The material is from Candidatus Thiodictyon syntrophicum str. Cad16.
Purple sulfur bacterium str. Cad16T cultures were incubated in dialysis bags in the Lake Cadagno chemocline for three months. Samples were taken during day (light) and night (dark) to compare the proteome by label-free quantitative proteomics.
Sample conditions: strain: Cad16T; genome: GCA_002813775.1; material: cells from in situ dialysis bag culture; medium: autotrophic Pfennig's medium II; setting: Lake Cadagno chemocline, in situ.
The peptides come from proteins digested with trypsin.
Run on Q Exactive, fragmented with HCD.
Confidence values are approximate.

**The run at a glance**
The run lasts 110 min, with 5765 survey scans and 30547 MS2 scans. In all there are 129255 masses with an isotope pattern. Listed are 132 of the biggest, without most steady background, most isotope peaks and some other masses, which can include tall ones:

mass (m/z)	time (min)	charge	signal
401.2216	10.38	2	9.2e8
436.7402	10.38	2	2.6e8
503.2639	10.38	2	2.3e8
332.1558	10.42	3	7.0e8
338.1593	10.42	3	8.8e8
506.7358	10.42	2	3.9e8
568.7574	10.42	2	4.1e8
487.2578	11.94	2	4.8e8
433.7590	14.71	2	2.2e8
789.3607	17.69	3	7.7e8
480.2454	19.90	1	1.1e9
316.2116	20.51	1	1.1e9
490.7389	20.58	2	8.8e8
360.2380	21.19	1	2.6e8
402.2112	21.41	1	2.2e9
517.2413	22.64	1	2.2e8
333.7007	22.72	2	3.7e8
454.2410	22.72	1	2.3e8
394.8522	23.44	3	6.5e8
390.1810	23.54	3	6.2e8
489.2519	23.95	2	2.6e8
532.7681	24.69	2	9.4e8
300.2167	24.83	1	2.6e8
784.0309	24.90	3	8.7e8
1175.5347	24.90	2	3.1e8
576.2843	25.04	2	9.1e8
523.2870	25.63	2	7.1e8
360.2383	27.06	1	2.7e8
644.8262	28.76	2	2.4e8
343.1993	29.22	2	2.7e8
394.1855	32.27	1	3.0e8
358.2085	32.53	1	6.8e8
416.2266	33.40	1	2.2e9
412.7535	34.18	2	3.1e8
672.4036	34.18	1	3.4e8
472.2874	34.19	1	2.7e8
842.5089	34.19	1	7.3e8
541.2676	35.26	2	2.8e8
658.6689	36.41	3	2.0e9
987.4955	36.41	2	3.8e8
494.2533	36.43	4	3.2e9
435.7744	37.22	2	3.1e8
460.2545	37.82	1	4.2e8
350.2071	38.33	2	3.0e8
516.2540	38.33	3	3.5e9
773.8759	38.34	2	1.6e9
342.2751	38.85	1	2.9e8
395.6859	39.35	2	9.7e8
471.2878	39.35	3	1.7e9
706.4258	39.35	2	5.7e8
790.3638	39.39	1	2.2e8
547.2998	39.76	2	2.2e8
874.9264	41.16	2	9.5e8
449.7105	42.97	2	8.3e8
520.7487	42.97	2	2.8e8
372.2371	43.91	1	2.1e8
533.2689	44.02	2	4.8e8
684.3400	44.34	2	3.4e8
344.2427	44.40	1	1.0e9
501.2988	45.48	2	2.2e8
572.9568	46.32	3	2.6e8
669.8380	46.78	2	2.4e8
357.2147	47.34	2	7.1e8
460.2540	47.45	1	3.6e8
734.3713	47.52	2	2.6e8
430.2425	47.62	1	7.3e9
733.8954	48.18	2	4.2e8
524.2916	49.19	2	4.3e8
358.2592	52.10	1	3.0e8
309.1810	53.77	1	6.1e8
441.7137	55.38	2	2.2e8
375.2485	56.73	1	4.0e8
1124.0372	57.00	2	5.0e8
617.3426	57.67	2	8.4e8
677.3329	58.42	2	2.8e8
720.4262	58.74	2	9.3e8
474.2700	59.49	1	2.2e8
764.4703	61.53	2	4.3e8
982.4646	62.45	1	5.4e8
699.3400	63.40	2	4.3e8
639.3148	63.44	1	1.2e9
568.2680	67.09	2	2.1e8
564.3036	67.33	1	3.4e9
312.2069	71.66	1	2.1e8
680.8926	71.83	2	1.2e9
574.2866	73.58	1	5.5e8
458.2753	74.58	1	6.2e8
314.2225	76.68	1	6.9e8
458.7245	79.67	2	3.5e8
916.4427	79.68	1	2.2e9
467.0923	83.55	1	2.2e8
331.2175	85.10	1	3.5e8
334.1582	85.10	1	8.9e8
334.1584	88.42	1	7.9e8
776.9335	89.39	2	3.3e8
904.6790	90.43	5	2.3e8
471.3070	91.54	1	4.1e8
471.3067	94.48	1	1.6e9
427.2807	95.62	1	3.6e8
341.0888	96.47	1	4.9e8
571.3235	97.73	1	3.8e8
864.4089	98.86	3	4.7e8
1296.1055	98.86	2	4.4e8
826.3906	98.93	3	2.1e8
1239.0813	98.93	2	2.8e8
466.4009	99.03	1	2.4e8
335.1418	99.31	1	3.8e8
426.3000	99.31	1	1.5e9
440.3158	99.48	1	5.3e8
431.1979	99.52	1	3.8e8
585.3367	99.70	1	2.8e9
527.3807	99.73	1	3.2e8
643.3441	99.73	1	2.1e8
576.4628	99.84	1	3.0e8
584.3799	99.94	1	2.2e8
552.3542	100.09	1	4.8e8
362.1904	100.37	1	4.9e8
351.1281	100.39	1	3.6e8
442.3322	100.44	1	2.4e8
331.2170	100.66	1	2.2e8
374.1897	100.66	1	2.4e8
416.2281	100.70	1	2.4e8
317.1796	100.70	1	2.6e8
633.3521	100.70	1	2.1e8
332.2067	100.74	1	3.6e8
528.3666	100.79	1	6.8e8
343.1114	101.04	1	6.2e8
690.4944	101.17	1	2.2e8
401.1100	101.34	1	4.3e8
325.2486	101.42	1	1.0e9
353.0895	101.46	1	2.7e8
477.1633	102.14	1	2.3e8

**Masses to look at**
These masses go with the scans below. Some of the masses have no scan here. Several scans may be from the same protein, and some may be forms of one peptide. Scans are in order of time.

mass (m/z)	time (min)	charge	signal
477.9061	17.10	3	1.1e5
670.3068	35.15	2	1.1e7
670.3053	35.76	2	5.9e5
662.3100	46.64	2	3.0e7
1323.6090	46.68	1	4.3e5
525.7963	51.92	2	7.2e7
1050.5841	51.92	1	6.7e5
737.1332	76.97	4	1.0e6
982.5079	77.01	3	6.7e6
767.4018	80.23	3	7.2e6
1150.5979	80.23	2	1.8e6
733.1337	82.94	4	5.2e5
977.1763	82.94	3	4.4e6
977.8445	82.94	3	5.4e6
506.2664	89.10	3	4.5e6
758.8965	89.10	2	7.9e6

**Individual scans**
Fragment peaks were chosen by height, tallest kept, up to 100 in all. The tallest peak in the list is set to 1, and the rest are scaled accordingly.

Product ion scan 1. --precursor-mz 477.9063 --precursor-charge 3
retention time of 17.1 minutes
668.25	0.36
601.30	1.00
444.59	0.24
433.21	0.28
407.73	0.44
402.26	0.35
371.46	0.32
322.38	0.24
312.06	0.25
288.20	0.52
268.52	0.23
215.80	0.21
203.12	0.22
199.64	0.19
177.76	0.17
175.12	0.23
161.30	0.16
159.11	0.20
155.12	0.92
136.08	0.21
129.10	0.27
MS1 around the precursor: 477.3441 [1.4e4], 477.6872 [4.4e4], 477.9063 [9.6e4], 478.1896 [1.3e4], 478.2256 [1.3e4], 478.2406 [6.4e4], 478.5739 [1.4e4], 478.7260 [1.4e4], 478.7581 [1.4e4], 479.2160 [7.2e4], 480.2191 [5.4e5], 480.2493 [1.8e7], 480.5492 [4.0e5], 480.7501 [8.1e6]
Suggested sequence: VMANSDTPVDARR
Confidence in the match: 0.75
Other possibilities: none
Protein: Pyruvate, phosphate dikinase (THSYN_04510, A0A2K8U4G1, Candidatus Thiodictyon), if the peptide is right
Peak annotations: {"175.12": "y1", "203.12": "a2", "402.26": "y3", "407.73": "y7^2+", "601.30": "y11^2+"}

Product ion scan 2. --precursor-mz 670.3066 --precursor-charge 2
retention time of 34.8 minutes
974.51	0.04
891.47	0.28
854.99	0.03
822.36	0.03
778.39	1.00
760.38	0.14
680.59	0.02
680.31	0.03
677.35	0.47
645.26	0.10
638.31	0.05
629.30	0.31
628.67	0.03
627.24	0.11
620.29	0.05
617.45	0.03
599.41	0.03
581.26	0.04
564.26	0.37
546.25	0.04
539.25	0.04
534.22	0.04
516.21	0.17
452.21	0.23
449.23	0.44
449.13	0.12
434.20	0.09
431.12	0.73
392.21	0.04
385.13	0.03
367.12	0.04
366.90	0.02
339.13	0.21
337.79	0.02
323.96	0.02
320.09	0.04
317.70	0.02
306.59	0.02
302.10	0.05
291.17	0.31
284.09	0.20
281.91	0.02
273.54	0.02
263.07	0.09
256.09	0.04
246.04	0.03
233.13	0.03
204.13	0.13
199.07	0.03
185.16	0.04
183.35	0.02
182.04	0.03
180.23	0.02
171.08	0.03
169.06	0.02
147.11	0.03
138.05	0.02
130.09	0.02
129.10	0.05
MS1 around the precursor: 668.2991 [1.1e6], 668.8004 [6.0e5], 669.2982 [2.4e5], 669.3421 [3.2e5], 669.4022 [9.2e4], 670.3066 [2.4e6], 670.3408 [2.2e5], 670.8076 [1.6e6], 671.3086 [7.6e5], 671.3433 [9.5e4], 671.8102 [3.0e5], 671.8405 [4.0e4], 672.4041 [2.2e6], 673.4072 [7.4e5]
Suggested sequence: EGDM[+15.9949]ITLDGTSGK
Confidence in the match: 0.99
Other possibilities: none
Protein: Pyruvate, phosphate dikinase (THSYN_04510, A0A2K8U4G1, Candidatus Thiodictyon)
Peak annotations: {"129.10": "y1-H2O", "130.09": "y1-NH3", "147.11": "y1", "169.06": "b2-H2O", "204.13": "y2", "263.07": "int(DM[+15.9949])", "284.09": "b3-H2O", "291.17": "y3", "302.10": "b3", "320.09": "int(GDM[+15.9949])", "385.13": "b4-CH4SO", "392.21": "y4", "431.12": "b4-H2O", "449.13": "b4", "449.23": "y5", "546.25": "y6-H2O", "564.26": "y6", "638.31": "prec-CH4SO^2+", "645.26": "b6-H2O", "677.35": "y7", "760.38": "y8-H2O", "778.39": "y8", "891.47": "y9", "974.51": "y10-CH4SO"}

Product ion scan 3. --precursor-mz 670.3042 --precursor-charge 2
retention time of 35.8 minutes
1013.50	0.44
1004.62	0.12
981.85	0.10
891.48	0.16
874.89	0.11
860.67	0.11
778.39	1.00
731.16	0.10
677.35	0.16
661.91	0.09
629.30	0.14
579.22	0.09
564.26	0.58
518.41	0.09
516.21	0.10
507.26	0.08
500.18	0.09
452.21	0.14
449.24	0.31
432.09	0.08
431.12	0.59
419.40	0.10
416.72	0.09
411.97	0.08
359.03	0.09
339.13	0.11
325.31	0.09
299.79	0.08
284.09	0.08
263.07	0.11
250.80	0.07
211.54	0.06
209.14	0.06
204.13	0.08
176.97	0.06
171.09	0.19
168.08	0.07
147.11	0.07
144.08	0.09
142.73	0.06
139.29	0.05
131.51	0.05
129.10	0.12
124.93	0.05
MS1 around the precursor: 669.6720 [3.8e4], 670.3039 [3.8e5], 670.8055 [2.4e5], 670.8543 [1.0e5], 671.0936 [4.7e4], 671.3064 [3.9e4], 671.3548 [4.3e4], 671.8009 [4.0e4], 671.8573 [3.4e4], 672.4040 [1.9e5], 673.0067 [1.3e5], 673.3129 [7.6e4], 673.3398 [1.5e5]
The same precursor as scan 2. Recurring here: that scan's y1, y2, y5, y6, y7, y8 and y9.
Suggested sequence: EGDM[+15.9949]ITLDGTSGK
Confidence in the match: 0.99
Other possibilities: none
Protein: Pyruvate, phosphate dikinase (THSYN_04510, A0A2K8U4G1, Candidatus Thiodictyon)
Peak annotations: {"129.10": "y1-H2O", "147.11": "y1", "204.13": "y2", "263.07": "int(DM[+15.9949])", "284.09": "b3-H2O", "431.12": "b4-H2O", "449.24": "y5", "564.26": "y6", "677.35": "y7", "778.39": "y8", "891.48": "y9"}

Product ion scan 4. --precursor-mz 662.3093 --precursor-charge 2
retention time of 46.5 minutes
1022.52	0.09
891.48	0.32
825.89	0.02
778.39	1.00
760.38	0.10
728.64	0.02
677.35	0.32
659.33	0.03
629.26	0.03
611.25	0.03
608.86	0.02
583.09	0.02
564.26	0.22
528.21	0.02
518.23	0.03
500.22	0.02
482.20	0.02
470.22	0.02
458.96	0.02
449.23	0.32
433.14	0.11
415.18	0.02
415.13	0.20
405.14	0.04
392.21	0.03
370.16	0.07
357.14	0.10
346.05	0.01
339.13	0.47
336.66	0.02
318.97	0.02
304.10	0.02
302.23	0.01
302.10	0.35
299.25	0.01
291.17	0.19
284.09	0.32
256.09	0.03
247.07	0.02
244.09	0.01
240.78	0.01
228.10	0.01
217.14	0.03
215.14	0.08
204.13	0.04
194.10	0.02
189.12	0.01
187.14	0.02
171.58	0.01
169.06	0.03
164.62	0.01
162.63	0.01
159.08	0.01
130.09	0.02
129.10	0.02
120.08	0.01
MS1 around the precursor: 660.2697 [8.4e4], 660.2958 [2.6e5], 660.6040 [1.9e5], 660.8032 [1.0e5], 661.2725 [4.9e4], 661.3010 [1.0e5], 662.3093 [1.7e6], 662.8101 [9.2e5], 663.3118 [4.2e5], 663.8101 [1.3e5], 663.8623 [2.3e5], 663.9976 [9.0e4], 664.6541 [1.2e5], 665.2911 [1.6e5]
Against scan 3, this peptide measures about 15.99 Da lighter. Shared peaks include scan 3's y2, y5, y6, y7, y8 and y9.
Suggested sequence: EGDMITLDGTSGK
Confidence in the match: 0.99
Other possibilities: none
Protein: Pyruvate, phosphate dikinase (THSYN_04510, A0A2K8U4G1, Candidatus Thiodictyon)
Peak annotations: {"129.10": "y1-H2O", "130.09": "y1-NH3", "159.08": "a2", "169.06": "b2-H2O", "187.14": "int(IT-CO)", "204.13": "y2", "215.14": "int(IT)", "247.07": "int(DM)", "284.09": "b3-H2O", "291.17": "y3", "302.10": "b3", "304.10": "int(GDM)", "392.21": "y4", "405.14": "a4", "415.13": "b4-H2O", "433.14": "b4", "449.23": "y5", "528.21": "b5-H2O", "564.26": "y6", "629.26": "b6-H2O", "659.33": "y7-H2O", "677.35": "y7", "760.38": "y8-H2O", "778.39": "y8", "891.48": "y9", "1022.52": "y10"}

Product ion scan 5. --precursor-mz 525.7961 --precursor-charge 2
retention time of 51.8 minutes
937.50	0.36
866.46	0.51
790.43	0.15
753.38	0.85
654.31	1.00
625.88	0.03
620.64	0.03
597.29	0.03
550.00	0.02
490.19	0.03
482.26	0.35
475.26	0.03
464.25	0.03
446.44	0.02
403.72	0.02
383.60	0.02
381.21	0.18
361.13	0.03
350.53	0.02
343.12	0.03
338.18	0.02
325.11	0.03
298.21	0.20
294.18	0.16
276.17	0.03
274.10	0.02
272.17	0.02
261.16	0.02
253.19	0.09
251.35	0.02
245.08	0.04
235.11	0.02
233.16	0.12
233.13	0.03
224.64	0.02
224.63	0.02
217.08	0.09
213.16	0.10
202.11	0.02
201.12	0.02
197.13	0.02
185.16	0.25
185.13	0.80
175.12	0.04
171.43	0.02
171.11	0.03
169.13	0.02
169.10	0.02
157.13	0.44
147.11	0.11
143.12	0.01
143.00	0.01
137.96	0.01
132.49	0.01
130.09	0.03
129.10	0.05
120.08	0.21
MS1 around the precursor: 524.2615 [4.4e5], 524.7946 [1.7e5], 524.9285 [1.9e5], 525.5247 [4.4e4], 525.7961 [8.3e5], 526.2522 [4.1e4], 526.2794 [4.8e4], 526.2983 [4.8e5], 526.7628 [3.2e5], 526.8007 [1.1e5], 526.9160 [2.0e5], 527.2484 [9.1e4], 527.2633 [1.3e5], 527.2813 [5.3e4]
Suggested sequence: IAIVGDTSFK
Confidence in the match: 0.99
Other possibilities: none
Protein: Pyruvate, phosphate dikinase (THSYN_04510, A0A2K8U4G1, Candidatus Thiodictyon)
Peak annotations: {"120.08": "immonium F", "129.10": "y1-H2O", "130.09": "y1-NH3", "147.11": "y1", "157.13": "a2", "185.13": "b2", "185.16": "int(IV-CO)", "213.16": "int(IV)", "217.08": "int(DT)", "235.11": "int(SF)", "274.10": "int(GDT)", "276.17": "y2-H2O", "294.18": "y2", "298.21": "b3", "361.13": "int(GDTS)", "381.21": "y3", "464.25": "y4-H2O", "482.26": "y4", "597.29": "y5", "654.31": "y6", "753.38": "y7", "866.46": "y8", "937.50": "y9"}

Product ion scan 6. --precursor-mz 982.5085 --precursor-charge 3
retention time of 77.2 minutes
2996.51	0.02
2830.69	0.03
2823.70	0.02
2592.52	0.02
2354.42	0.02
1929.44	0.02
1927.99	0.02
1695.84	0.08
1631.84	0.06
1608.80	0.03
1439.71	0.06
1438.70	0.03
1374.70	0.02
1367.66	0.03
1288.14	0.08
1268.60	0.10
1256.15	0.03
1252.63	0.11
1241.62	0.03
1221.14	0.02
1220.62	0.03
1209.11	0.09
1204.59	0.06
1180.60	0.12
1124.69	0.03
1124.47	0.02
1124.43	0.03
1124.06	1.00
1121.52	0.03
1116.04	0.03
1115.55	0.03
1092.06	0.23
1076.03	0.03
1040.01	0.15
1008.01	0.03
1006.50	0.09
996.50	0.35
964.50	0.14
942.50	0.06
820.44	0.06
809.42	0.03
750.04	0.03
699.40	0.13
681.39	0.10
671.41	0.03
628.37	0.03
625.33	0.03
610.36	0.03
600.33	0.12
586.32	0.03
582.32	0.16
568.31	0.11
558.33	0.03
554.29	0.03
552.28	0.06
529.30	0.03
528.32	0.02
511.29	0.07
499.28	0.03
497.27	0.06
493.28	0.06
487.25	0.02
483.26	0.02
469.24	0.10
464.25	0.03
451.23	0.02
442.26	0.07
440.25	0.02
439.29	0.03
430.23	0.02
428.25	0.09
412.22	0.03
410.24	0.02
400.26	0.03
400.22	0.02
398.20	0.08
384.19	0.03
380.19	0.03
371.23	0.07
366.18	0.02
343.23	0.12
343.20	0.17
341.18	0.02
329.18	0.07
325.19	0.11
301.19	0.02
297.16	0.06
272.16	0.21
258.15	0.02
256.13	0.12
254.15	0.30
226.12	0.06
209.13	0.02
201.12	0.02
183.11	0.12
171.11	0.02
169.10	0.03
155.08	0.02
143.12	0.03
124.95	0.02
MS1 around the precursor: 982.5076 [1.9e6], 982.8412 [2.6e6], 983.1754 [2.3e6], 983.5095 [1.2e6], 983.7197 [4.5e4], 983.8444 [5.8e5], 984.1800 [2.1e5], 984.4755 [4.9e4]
Suggested sequence: VTAVASGLPASPGAASGIAVFDADRAEM[+15.9949]LGK
Confidence in the match: 0.99
Other possibilities: none
Protein: Pyruvate, phosphate dikinase (THSYN_04510, A0A2K8U4G1, Candidatus Thiodictyon)
Peak annotations: {"143.12": "int(AV-CO)", "155.08": "int(PG)", "169.10": "int(PA)", "171.11": "int(AV)", "183.11": "b2-H2O", "201.12": "b2", "226.12": "int(PGA)", "254.15": "b3-H2O", "256.13": "int(PAS)", "258.15": "int(VAS)", "272.16": "b3", "297.16": "y5^2+", "329.18": "int(AVAS)", "343.20": "int(TAVA)", "343.23": "a4", "371.23": "b4", "384.19": "int(PGAAS)", "400.26": "y4-CH4SO", "442.26": "b5", "464.25": "y4", "511.29": "b6-H2O", "529.30": "b6", "558.33": "a7", "568.31": "b7-H2O", "586.32": "b7", "600.33": "y6-CH4SO", "671.41": "a8", "681.39": "b8-H2O", "699.40": "b8", "820.44": "y7", "942.50": "y9-CH4SO", "964.50": "y20-CH4SO^2+", "996.50": "y20^2+", "1006.50": "y9", "1008.01": "y21-CH4SO^2+", "1040.01": "y21^2+", "1092.06": "y23-CH4SO^2+", "1115.55": "y23-NH3^2+", "1121.52": "y10", "1124.06": "y23^2+", "1180.60": "y24^2+", "1204.59": "y11-CH4SO", "1209.11": "y25^2+", "1220.62": "y26-CH4SO^2+", "1241.62": "b27^2+", "1252.63": "y26^2+", "1256.15": "y27-CH4SO^2+", "1268.60": "y11", "1288.14": "y27^2+", "1367.66": "y12", "1374.70": "y13-CH4SO", "1438.70": "y13", "1608.80": "y15", "1631.84": "y16-CH4SO", "1695.84": "y16", "1927.99": "y20-CH4SO"}

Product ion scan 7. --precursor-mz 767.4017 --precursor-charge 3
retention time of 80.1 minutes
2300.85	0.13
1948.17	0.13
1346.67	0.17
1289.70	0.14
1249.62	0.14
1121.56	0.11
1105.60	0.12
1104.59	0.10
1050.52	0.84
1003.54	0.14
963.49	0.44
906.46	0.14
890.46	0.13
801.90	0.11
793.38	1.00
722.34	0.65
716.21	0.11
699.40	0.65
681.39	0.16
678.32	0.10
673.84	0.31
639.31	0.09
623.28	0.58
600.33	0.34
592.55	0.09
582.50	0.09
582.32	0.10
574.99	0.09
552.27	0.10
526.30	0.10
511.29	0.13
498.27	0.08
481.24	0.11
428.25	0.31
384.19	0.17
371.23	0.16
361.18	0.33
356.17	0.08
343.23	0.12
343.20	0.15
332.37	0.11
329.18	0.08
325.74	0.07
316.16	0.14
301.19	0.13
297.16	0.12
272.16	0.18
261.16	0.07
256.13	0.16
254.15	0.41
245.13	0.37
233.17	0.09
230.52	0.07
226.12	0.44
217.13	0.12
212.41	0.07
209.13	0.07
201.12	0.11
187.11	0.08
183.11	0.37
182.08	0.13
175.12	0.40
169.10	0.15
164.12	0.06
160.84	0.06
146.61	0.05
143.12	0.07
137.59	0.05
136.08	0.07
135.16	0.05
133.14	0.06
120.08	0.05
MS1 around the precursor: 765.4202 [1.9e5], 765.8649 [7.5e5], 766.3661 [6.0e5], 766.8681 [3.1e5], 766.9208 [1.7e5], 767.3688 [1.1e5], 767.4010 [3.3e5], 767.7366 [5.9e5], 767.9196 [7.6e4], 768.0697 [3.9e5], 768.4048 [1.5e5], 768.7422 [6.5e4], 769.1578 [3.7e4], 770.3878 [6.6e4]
Relative to scan 6, the neutral mass is about 645.32 Da lighter. Shared peaks include scan 6's b2, b3, b4 and b8. Moved by the same mass: that scan's y7 to 175.12 (y1 here), y9 to 361.18 (y3 here), y11 to 623.28 (y5 here), y12 to 722.34 (y6 here), y13 to 793.38 (y7 here).
Suggested sequence: VTAVASGLPASPGAASGIAVFDADR
Confidence in the match: 0.99
Other possibilities: none
Protein: Pyruvate, phosphate dikinase (THSYN_04510, A0A2K8U4G1, Candidatus Thiodictyon)
Peak annotations: {"120.08": "immonium F", "169.10": "int(PA)", "175.12": "y1", "183.11": "b2-H2O", "201.12": "b2", "226.12": "int(PGA)", "254.15": "b3-H2O", "256.13": "int(PAS)", "272.16": "b3", "297.16": "int(PGAA)", "329.18": "int(AVAS)", "343.20": "int(TAVA)", "343.23": "a4", "361.18": "y3", "371.23": "b4", "384.19": "int(PGAAS)", "481.24": "int(PASPGA)", "511.29": "b6-H2O", "552.27": "y11-H2O^2+", "623.28": "y5", "673.84": "y14^2+", "681.39": "b8-H2O", "699.40": "b8", "722.34": "y6", "793.38": "y7", "906.46": "y8", "963.49": "y9", "1050.52": "y10", "1121.56": "y11", "1249.62": "y13", "1346.67": "y14"}

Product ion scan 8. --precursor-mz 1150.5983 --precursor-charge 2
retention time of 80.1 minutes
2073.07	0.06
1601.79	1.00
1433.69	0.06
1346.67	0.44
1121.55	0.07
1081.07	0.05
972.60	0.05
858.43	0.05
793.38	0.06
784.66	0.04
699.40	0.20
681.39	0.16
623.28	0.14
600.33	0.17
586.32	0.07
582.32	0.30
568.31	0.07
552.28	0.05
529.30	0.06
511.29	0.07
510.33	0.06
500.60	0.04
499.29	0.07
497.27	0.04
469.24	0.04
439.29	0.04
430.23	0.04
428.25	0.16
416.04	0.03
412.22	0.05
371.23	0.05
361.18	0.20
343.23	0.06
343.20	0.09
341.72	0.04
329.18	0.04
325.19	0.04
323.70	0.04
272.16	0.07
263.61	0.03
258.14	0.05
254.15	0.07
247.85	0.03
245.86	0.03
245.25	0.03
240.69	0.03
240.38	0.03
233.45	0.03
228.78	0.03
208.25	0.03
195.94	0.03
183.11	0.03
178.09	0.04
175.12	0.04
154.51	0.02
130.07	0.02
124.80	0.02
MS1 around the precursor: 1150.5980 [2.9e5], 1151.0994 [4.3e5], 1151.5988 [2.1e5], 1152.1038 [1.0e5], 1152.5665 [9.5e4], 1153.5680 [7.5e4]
Same neutral mass as scan 7, at another charge and at about the same time. Shared peaks include that scan's b4, b8, y1, y3, y5, y7, y11 and y14.
Suggested sequence: VTAVASGLPASPGAASGIAVFDADR
Confidence in the match: 0.99
Other possibilities: none
Protein: Pyruvate, phosphate dikinase (THSYN_04510, A0A2K8U4G1, Candidatus Thiodictyon)
Peak annotations: {"175.12": "y1", "183.11": "b2-H2O", "254.15": "b3-H2O", "258.14": "int(VAS)", "272.16": "b3", "329.18": "int(AVAS)", "343.20": "int(TAVA)", "343.23": "a4", "361.18": "y3", "371.23": "b4", "511.29": "b6-H2O", "529.30": "b6", "568.31": "b7-H2O", "586.32": "b7", "623.28": "y5", "681.39": "b8-H2O", "699.40": "b8", "793.38": "y7", "1121.55": "y11", "1346.67": "y14", "1601.79": "y17"}

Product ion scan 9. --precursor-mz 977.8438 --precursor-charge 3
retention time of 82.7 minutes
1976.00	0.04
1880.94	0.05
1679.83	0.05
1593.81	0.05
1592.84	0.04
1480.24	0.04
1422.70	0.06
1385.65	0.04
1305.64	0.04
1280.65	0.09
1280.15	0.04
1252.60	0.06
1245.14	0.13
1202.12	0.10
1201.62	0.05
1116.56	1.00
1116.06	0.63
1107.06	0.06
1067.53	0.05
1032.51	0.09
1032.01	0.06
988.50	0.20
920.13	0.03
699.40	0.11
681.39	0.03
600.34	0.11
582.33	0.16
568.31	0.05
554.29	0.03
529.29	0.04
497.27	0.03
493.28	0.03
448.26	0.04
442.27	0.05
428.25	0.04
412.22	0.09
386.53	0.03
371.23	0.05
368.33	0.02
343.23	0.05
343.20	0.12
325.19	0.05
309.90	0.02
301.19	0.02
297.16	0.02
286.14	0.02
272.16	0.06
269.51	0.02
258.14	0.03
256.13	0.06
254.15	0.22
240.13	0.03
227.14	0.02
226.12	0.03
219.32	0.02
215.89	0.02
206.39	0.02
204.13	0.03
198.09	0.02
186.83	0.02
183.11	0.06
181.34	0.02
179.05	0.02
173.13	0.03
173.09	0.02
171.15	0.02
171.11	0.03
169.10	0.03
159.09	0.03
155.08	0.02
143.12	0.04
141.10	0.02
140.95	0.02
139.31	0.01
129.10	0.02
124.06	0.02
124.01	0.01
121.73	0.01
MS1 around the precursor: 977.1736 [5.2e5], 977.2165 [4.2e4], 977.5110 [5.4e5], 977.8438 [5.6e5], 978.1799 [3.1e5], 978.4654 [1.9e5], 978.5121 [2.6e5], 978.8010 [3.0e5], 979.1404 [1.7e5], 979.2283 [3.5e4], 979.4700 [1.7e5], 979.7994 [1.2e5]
Suggested sequence: VTAVASGLPASPGAASGIAVFDADRAEMLGK with an M+2 precursor
Confidence in the match: 0.90
Other possibilities: none
Protein: Pyruvate, phosphate dikinase (THSYN_04510, A0A2K8U4G1, Candidatus Thiodictyon)
Peak annotations: {"129.10": "y1-H2O", "173.13": "a2", "183.11": "b2-H2O", "204.13": "y2", "226.12": "int(PGA)", "240.13": "int(VAS-H2O)", "254.15": "b3-H2O", "256.13": "int(PAS)", "258.14": "int(VAS)", "272.16": "b3", "297.16": "int(PGAA)", "343.20": "int(TAVA)", "343.23": "a4", "371.23": "b4", "442.27": "b5", "448.26": "y4", "529.29": "b6", "568.31": "b7-H2O", "681.39": "b8-H2O", "699.40": "b8", "988.50": "y20^2+", "1032.01": "y21^2+", "1032.51": "y21^2+ iso1", "1067.53": "y22^2+", "1107.06": "y23-H2O^2+", "1116.06": "y23^2+", "1116.56": "y23^2+ iso1", "1252.60": "y11", "1280.15": "y27^2+", "1280.65": "y27^2+ iso1", "1422.70": "y13", "1679.83": "y16", "1976.00": "y20"}

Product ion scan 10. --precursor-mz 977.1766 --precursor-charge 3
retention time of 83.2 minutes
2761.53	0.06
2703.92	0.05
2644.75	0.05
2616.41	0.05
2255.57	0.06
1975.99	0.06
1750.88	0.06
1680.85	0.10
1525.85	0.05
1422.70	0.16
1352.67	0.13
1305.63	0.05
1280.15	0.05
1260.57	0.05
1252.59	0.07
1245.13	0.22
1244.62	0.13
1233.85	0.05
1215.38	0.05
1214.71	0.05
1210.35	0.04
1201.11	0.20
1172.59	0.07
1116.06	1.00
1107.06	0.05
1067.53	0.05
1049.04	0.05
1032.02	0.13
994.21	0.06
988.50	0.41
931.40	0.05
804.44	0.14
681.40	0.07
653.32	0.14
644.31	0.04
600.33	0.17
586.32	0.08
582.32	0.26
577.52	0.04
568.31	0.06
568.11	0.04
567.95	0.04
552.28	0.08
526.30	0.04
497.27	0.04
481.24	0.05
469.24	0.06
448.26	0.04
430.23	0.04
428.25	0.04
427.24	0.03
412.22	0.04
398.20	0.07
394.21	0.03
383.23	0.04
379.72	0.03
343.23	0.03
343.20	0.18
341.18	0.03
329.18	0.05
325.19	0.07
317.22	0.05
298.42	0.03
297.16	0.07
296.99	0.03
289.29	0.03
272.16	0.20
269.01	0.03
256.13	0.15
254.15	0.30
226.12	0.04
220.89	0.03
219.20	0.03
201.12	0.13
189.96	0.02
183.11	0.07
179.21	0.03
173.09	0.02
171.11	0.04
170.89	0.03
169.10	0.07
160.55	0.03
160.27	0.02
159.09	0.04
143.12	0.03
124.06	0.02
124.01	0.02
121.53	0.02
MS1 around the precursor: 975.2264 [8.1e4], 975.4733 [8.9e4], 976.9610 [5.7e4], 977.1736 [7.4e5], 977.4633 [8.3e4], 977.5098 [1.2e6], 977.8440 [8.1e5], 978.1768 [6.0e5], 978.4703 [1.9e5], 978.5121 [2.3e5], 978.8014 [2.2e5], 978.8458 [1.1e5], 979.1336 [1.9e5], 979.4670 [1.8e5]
Compared with scan 6, the neutral mass is about 16.00 Da lighter. Recurring here: scan 6's b2, b3 and b7. Shifted by that mass, divided by the ion's charge: scan 6's y4 to 448.26, y7 to 804.44, y11 to 1252.59, y13 to 1422.70, y20^2+ to 988.50.
Suggested sequence: VTAVASGLPASPGAASGIAVFDADRAEMLGK
Confidence in the match: 0.99
Other possibilities: none
Protein: Pyruvate, phosphate dikinase (THSYN_04510, A0A2K8U4G1, Candidatus Thiodictyon)
Peak annotations: {"143.12": "int(AV-CO)", "169.10": "int(PA)", "171.11": "int(AV)", "173.09": "int(TA)", "183.11": "b2-H2O", "201.12": "b2", "226.12": "int(PGA)", "254.15": "b3-H2O", "256.13": "int(PAS)", "272.16": "b3", "297.16": "int(PGAA)", "317.22": "y3", "329.18": "int(AVAS)", "343.20": "int(TAVA)", "394.21": "y7-NH3^2+", "448.26": "y4", "481.24": "int(PASPGA)", "568.31": "b7-H2O", "586.32": "b7", "681.40": "b8-H2O", "804.44": "y7", "988.50": "y20^2+", "1032.02": "y21^2+", "1067.53": "y22^2+", "1107.06": "y23-H2O^2+", "1116.06": "y23^2+", "1172.59": "y24^2+", "1201.11": "y25^2+", "1244.62": "y26^2+", "1245.13": "y26^2+ iso1", "1252.59": "y11", "1280.15": "y27^2+", "1422.70": "y13", "1750.88": "y17", "1975.99": "y20"}

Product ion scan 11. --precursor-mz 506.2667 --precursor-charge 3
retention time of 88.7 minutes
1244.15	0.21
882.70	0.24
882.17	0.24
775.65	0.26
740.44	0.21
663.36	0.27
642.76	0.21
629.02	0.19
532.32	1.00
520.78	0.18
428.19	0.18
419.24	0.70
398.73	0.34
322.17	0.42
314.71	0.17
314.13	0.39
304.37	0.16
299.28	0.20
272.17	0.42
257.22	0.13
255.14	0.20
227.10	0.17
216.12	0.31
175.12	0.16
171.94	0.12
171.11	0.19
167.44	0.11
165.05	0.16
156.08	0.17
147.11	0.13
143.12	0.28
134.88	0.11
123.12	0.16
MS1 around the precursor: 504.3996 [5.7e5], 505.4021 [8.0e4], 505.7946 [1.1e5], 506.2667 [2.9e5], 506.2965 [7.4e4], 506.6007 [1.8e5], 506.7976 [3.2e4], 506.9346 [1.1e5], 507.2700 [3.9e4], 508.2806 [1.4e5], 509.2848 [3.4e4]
Suggested sequence: VAPESLEQMLFPR
Confidence in the match: 0.99
Other possibilities: none
Protein: Pyruvate, phosphate dikinase (THSYN_04510, A0A2K8U4G1, Candidatus Thiodictyon)
Peak annotations: {"143.12": "a2", "171.11": "b2", "175.12": "y1", "255.14": "y2-NH3", "272.17": "y2", "314.13": "int(PES)", "419.24": "y3", "532.32": "y4", "663.36": "y5"}

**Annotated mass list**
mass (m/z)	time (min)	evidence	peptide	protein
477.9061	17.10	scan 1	VMANSDTPVDARR (uncertain)	Pyruvate, phosphate dikinase (A0A2K8U4G1), if the peptide is right
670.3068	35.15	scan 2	EGDM[+15.9949]ITLDGTSGK	Pyruvate, phosphate dikinase (A0A2K8U4G1)
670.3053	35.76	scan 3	EGDM[+15.9949]ITLDGTSGK	Pyruvate, phosphate dikinase (A0A2K8U4G1)
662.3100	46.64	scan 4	EGDMITLDGTSGK	Pyruvate, phosphate dikinase (A0A2K8U4G1)
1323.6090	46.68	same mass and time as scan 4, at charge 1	EGDMITLDGTSGK	Pyruvate, phosphate dikinase (A0A2K8U4G1)
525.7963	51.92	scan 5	IAIVGDTSFK	Pyruvate, phosphate dikinase (A0A2K8U4G1)
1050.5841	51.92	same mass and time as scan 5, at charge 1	IAIVGDTSFK	Pyruvate, phosphate dikinase (A0A2K8U4G1)
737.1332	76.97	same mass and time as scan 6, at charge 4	VTAVASGLPASPGAASGIAVFDADRAEM[+15.9949]LGK	Pyruvate, phosphate dikinase (A0A2K8U4G1)
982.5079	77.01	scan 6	VTAVASGLPASPGAASGIAVFDADRAEM[+15.9949]LGK	Pyruvate, phosphate dikinase (A0A2K8U4G1)
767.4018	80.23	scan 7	VTAVASGLPASPGAASGIAVFDADR	Pyruvate, phosphate dikinase (A0A2K8U4G1)
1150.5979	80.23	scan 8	VTAVASGLPASPGAASGIAVFDADR	Pyruvate, phosphate dikinase (A0A2K8U4G1)
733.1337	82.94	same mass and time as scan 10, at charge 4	VTAVASGLPASPGAASGIAVFDADRAEMLGK	Pyruvate, phosphate dikinase (A0A2K8U4G1)
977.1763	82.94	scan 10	VTAVASGLPASPGAASGIAVFDADRAEMLGK	Pyruvate, phosphate dikinase (A0A2K8U4G1)
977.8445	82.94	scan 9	VTAVASGLPASPGAASGIAVFDADRAEMLGK with an M+2 precursor	Pyruvate, phosphate dikinase (A0A2K8U4G1)
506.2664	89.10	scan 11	VAPESLEQMLFPR	Pyruvate, phosphate dikinase (A0A2K8U4G1)
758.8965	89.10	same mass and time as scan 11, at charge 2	VAPESLEQMLFPR	Pyruvate, phosphate dikinase (A0A2K8U4G1)

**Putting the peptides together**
- Scans 2, 3, 4, 5, 6, 7, 8, 9, 10 and 11: 5 peptides of Pyruvate, phosphate dikinase (THSYN_04510, A0A2K8U4G1, Candidatus Thiodictyon). These scans cover residues 374-386, 393-423 and 487-509 of its 925 residues. Scan 1 may belong here too.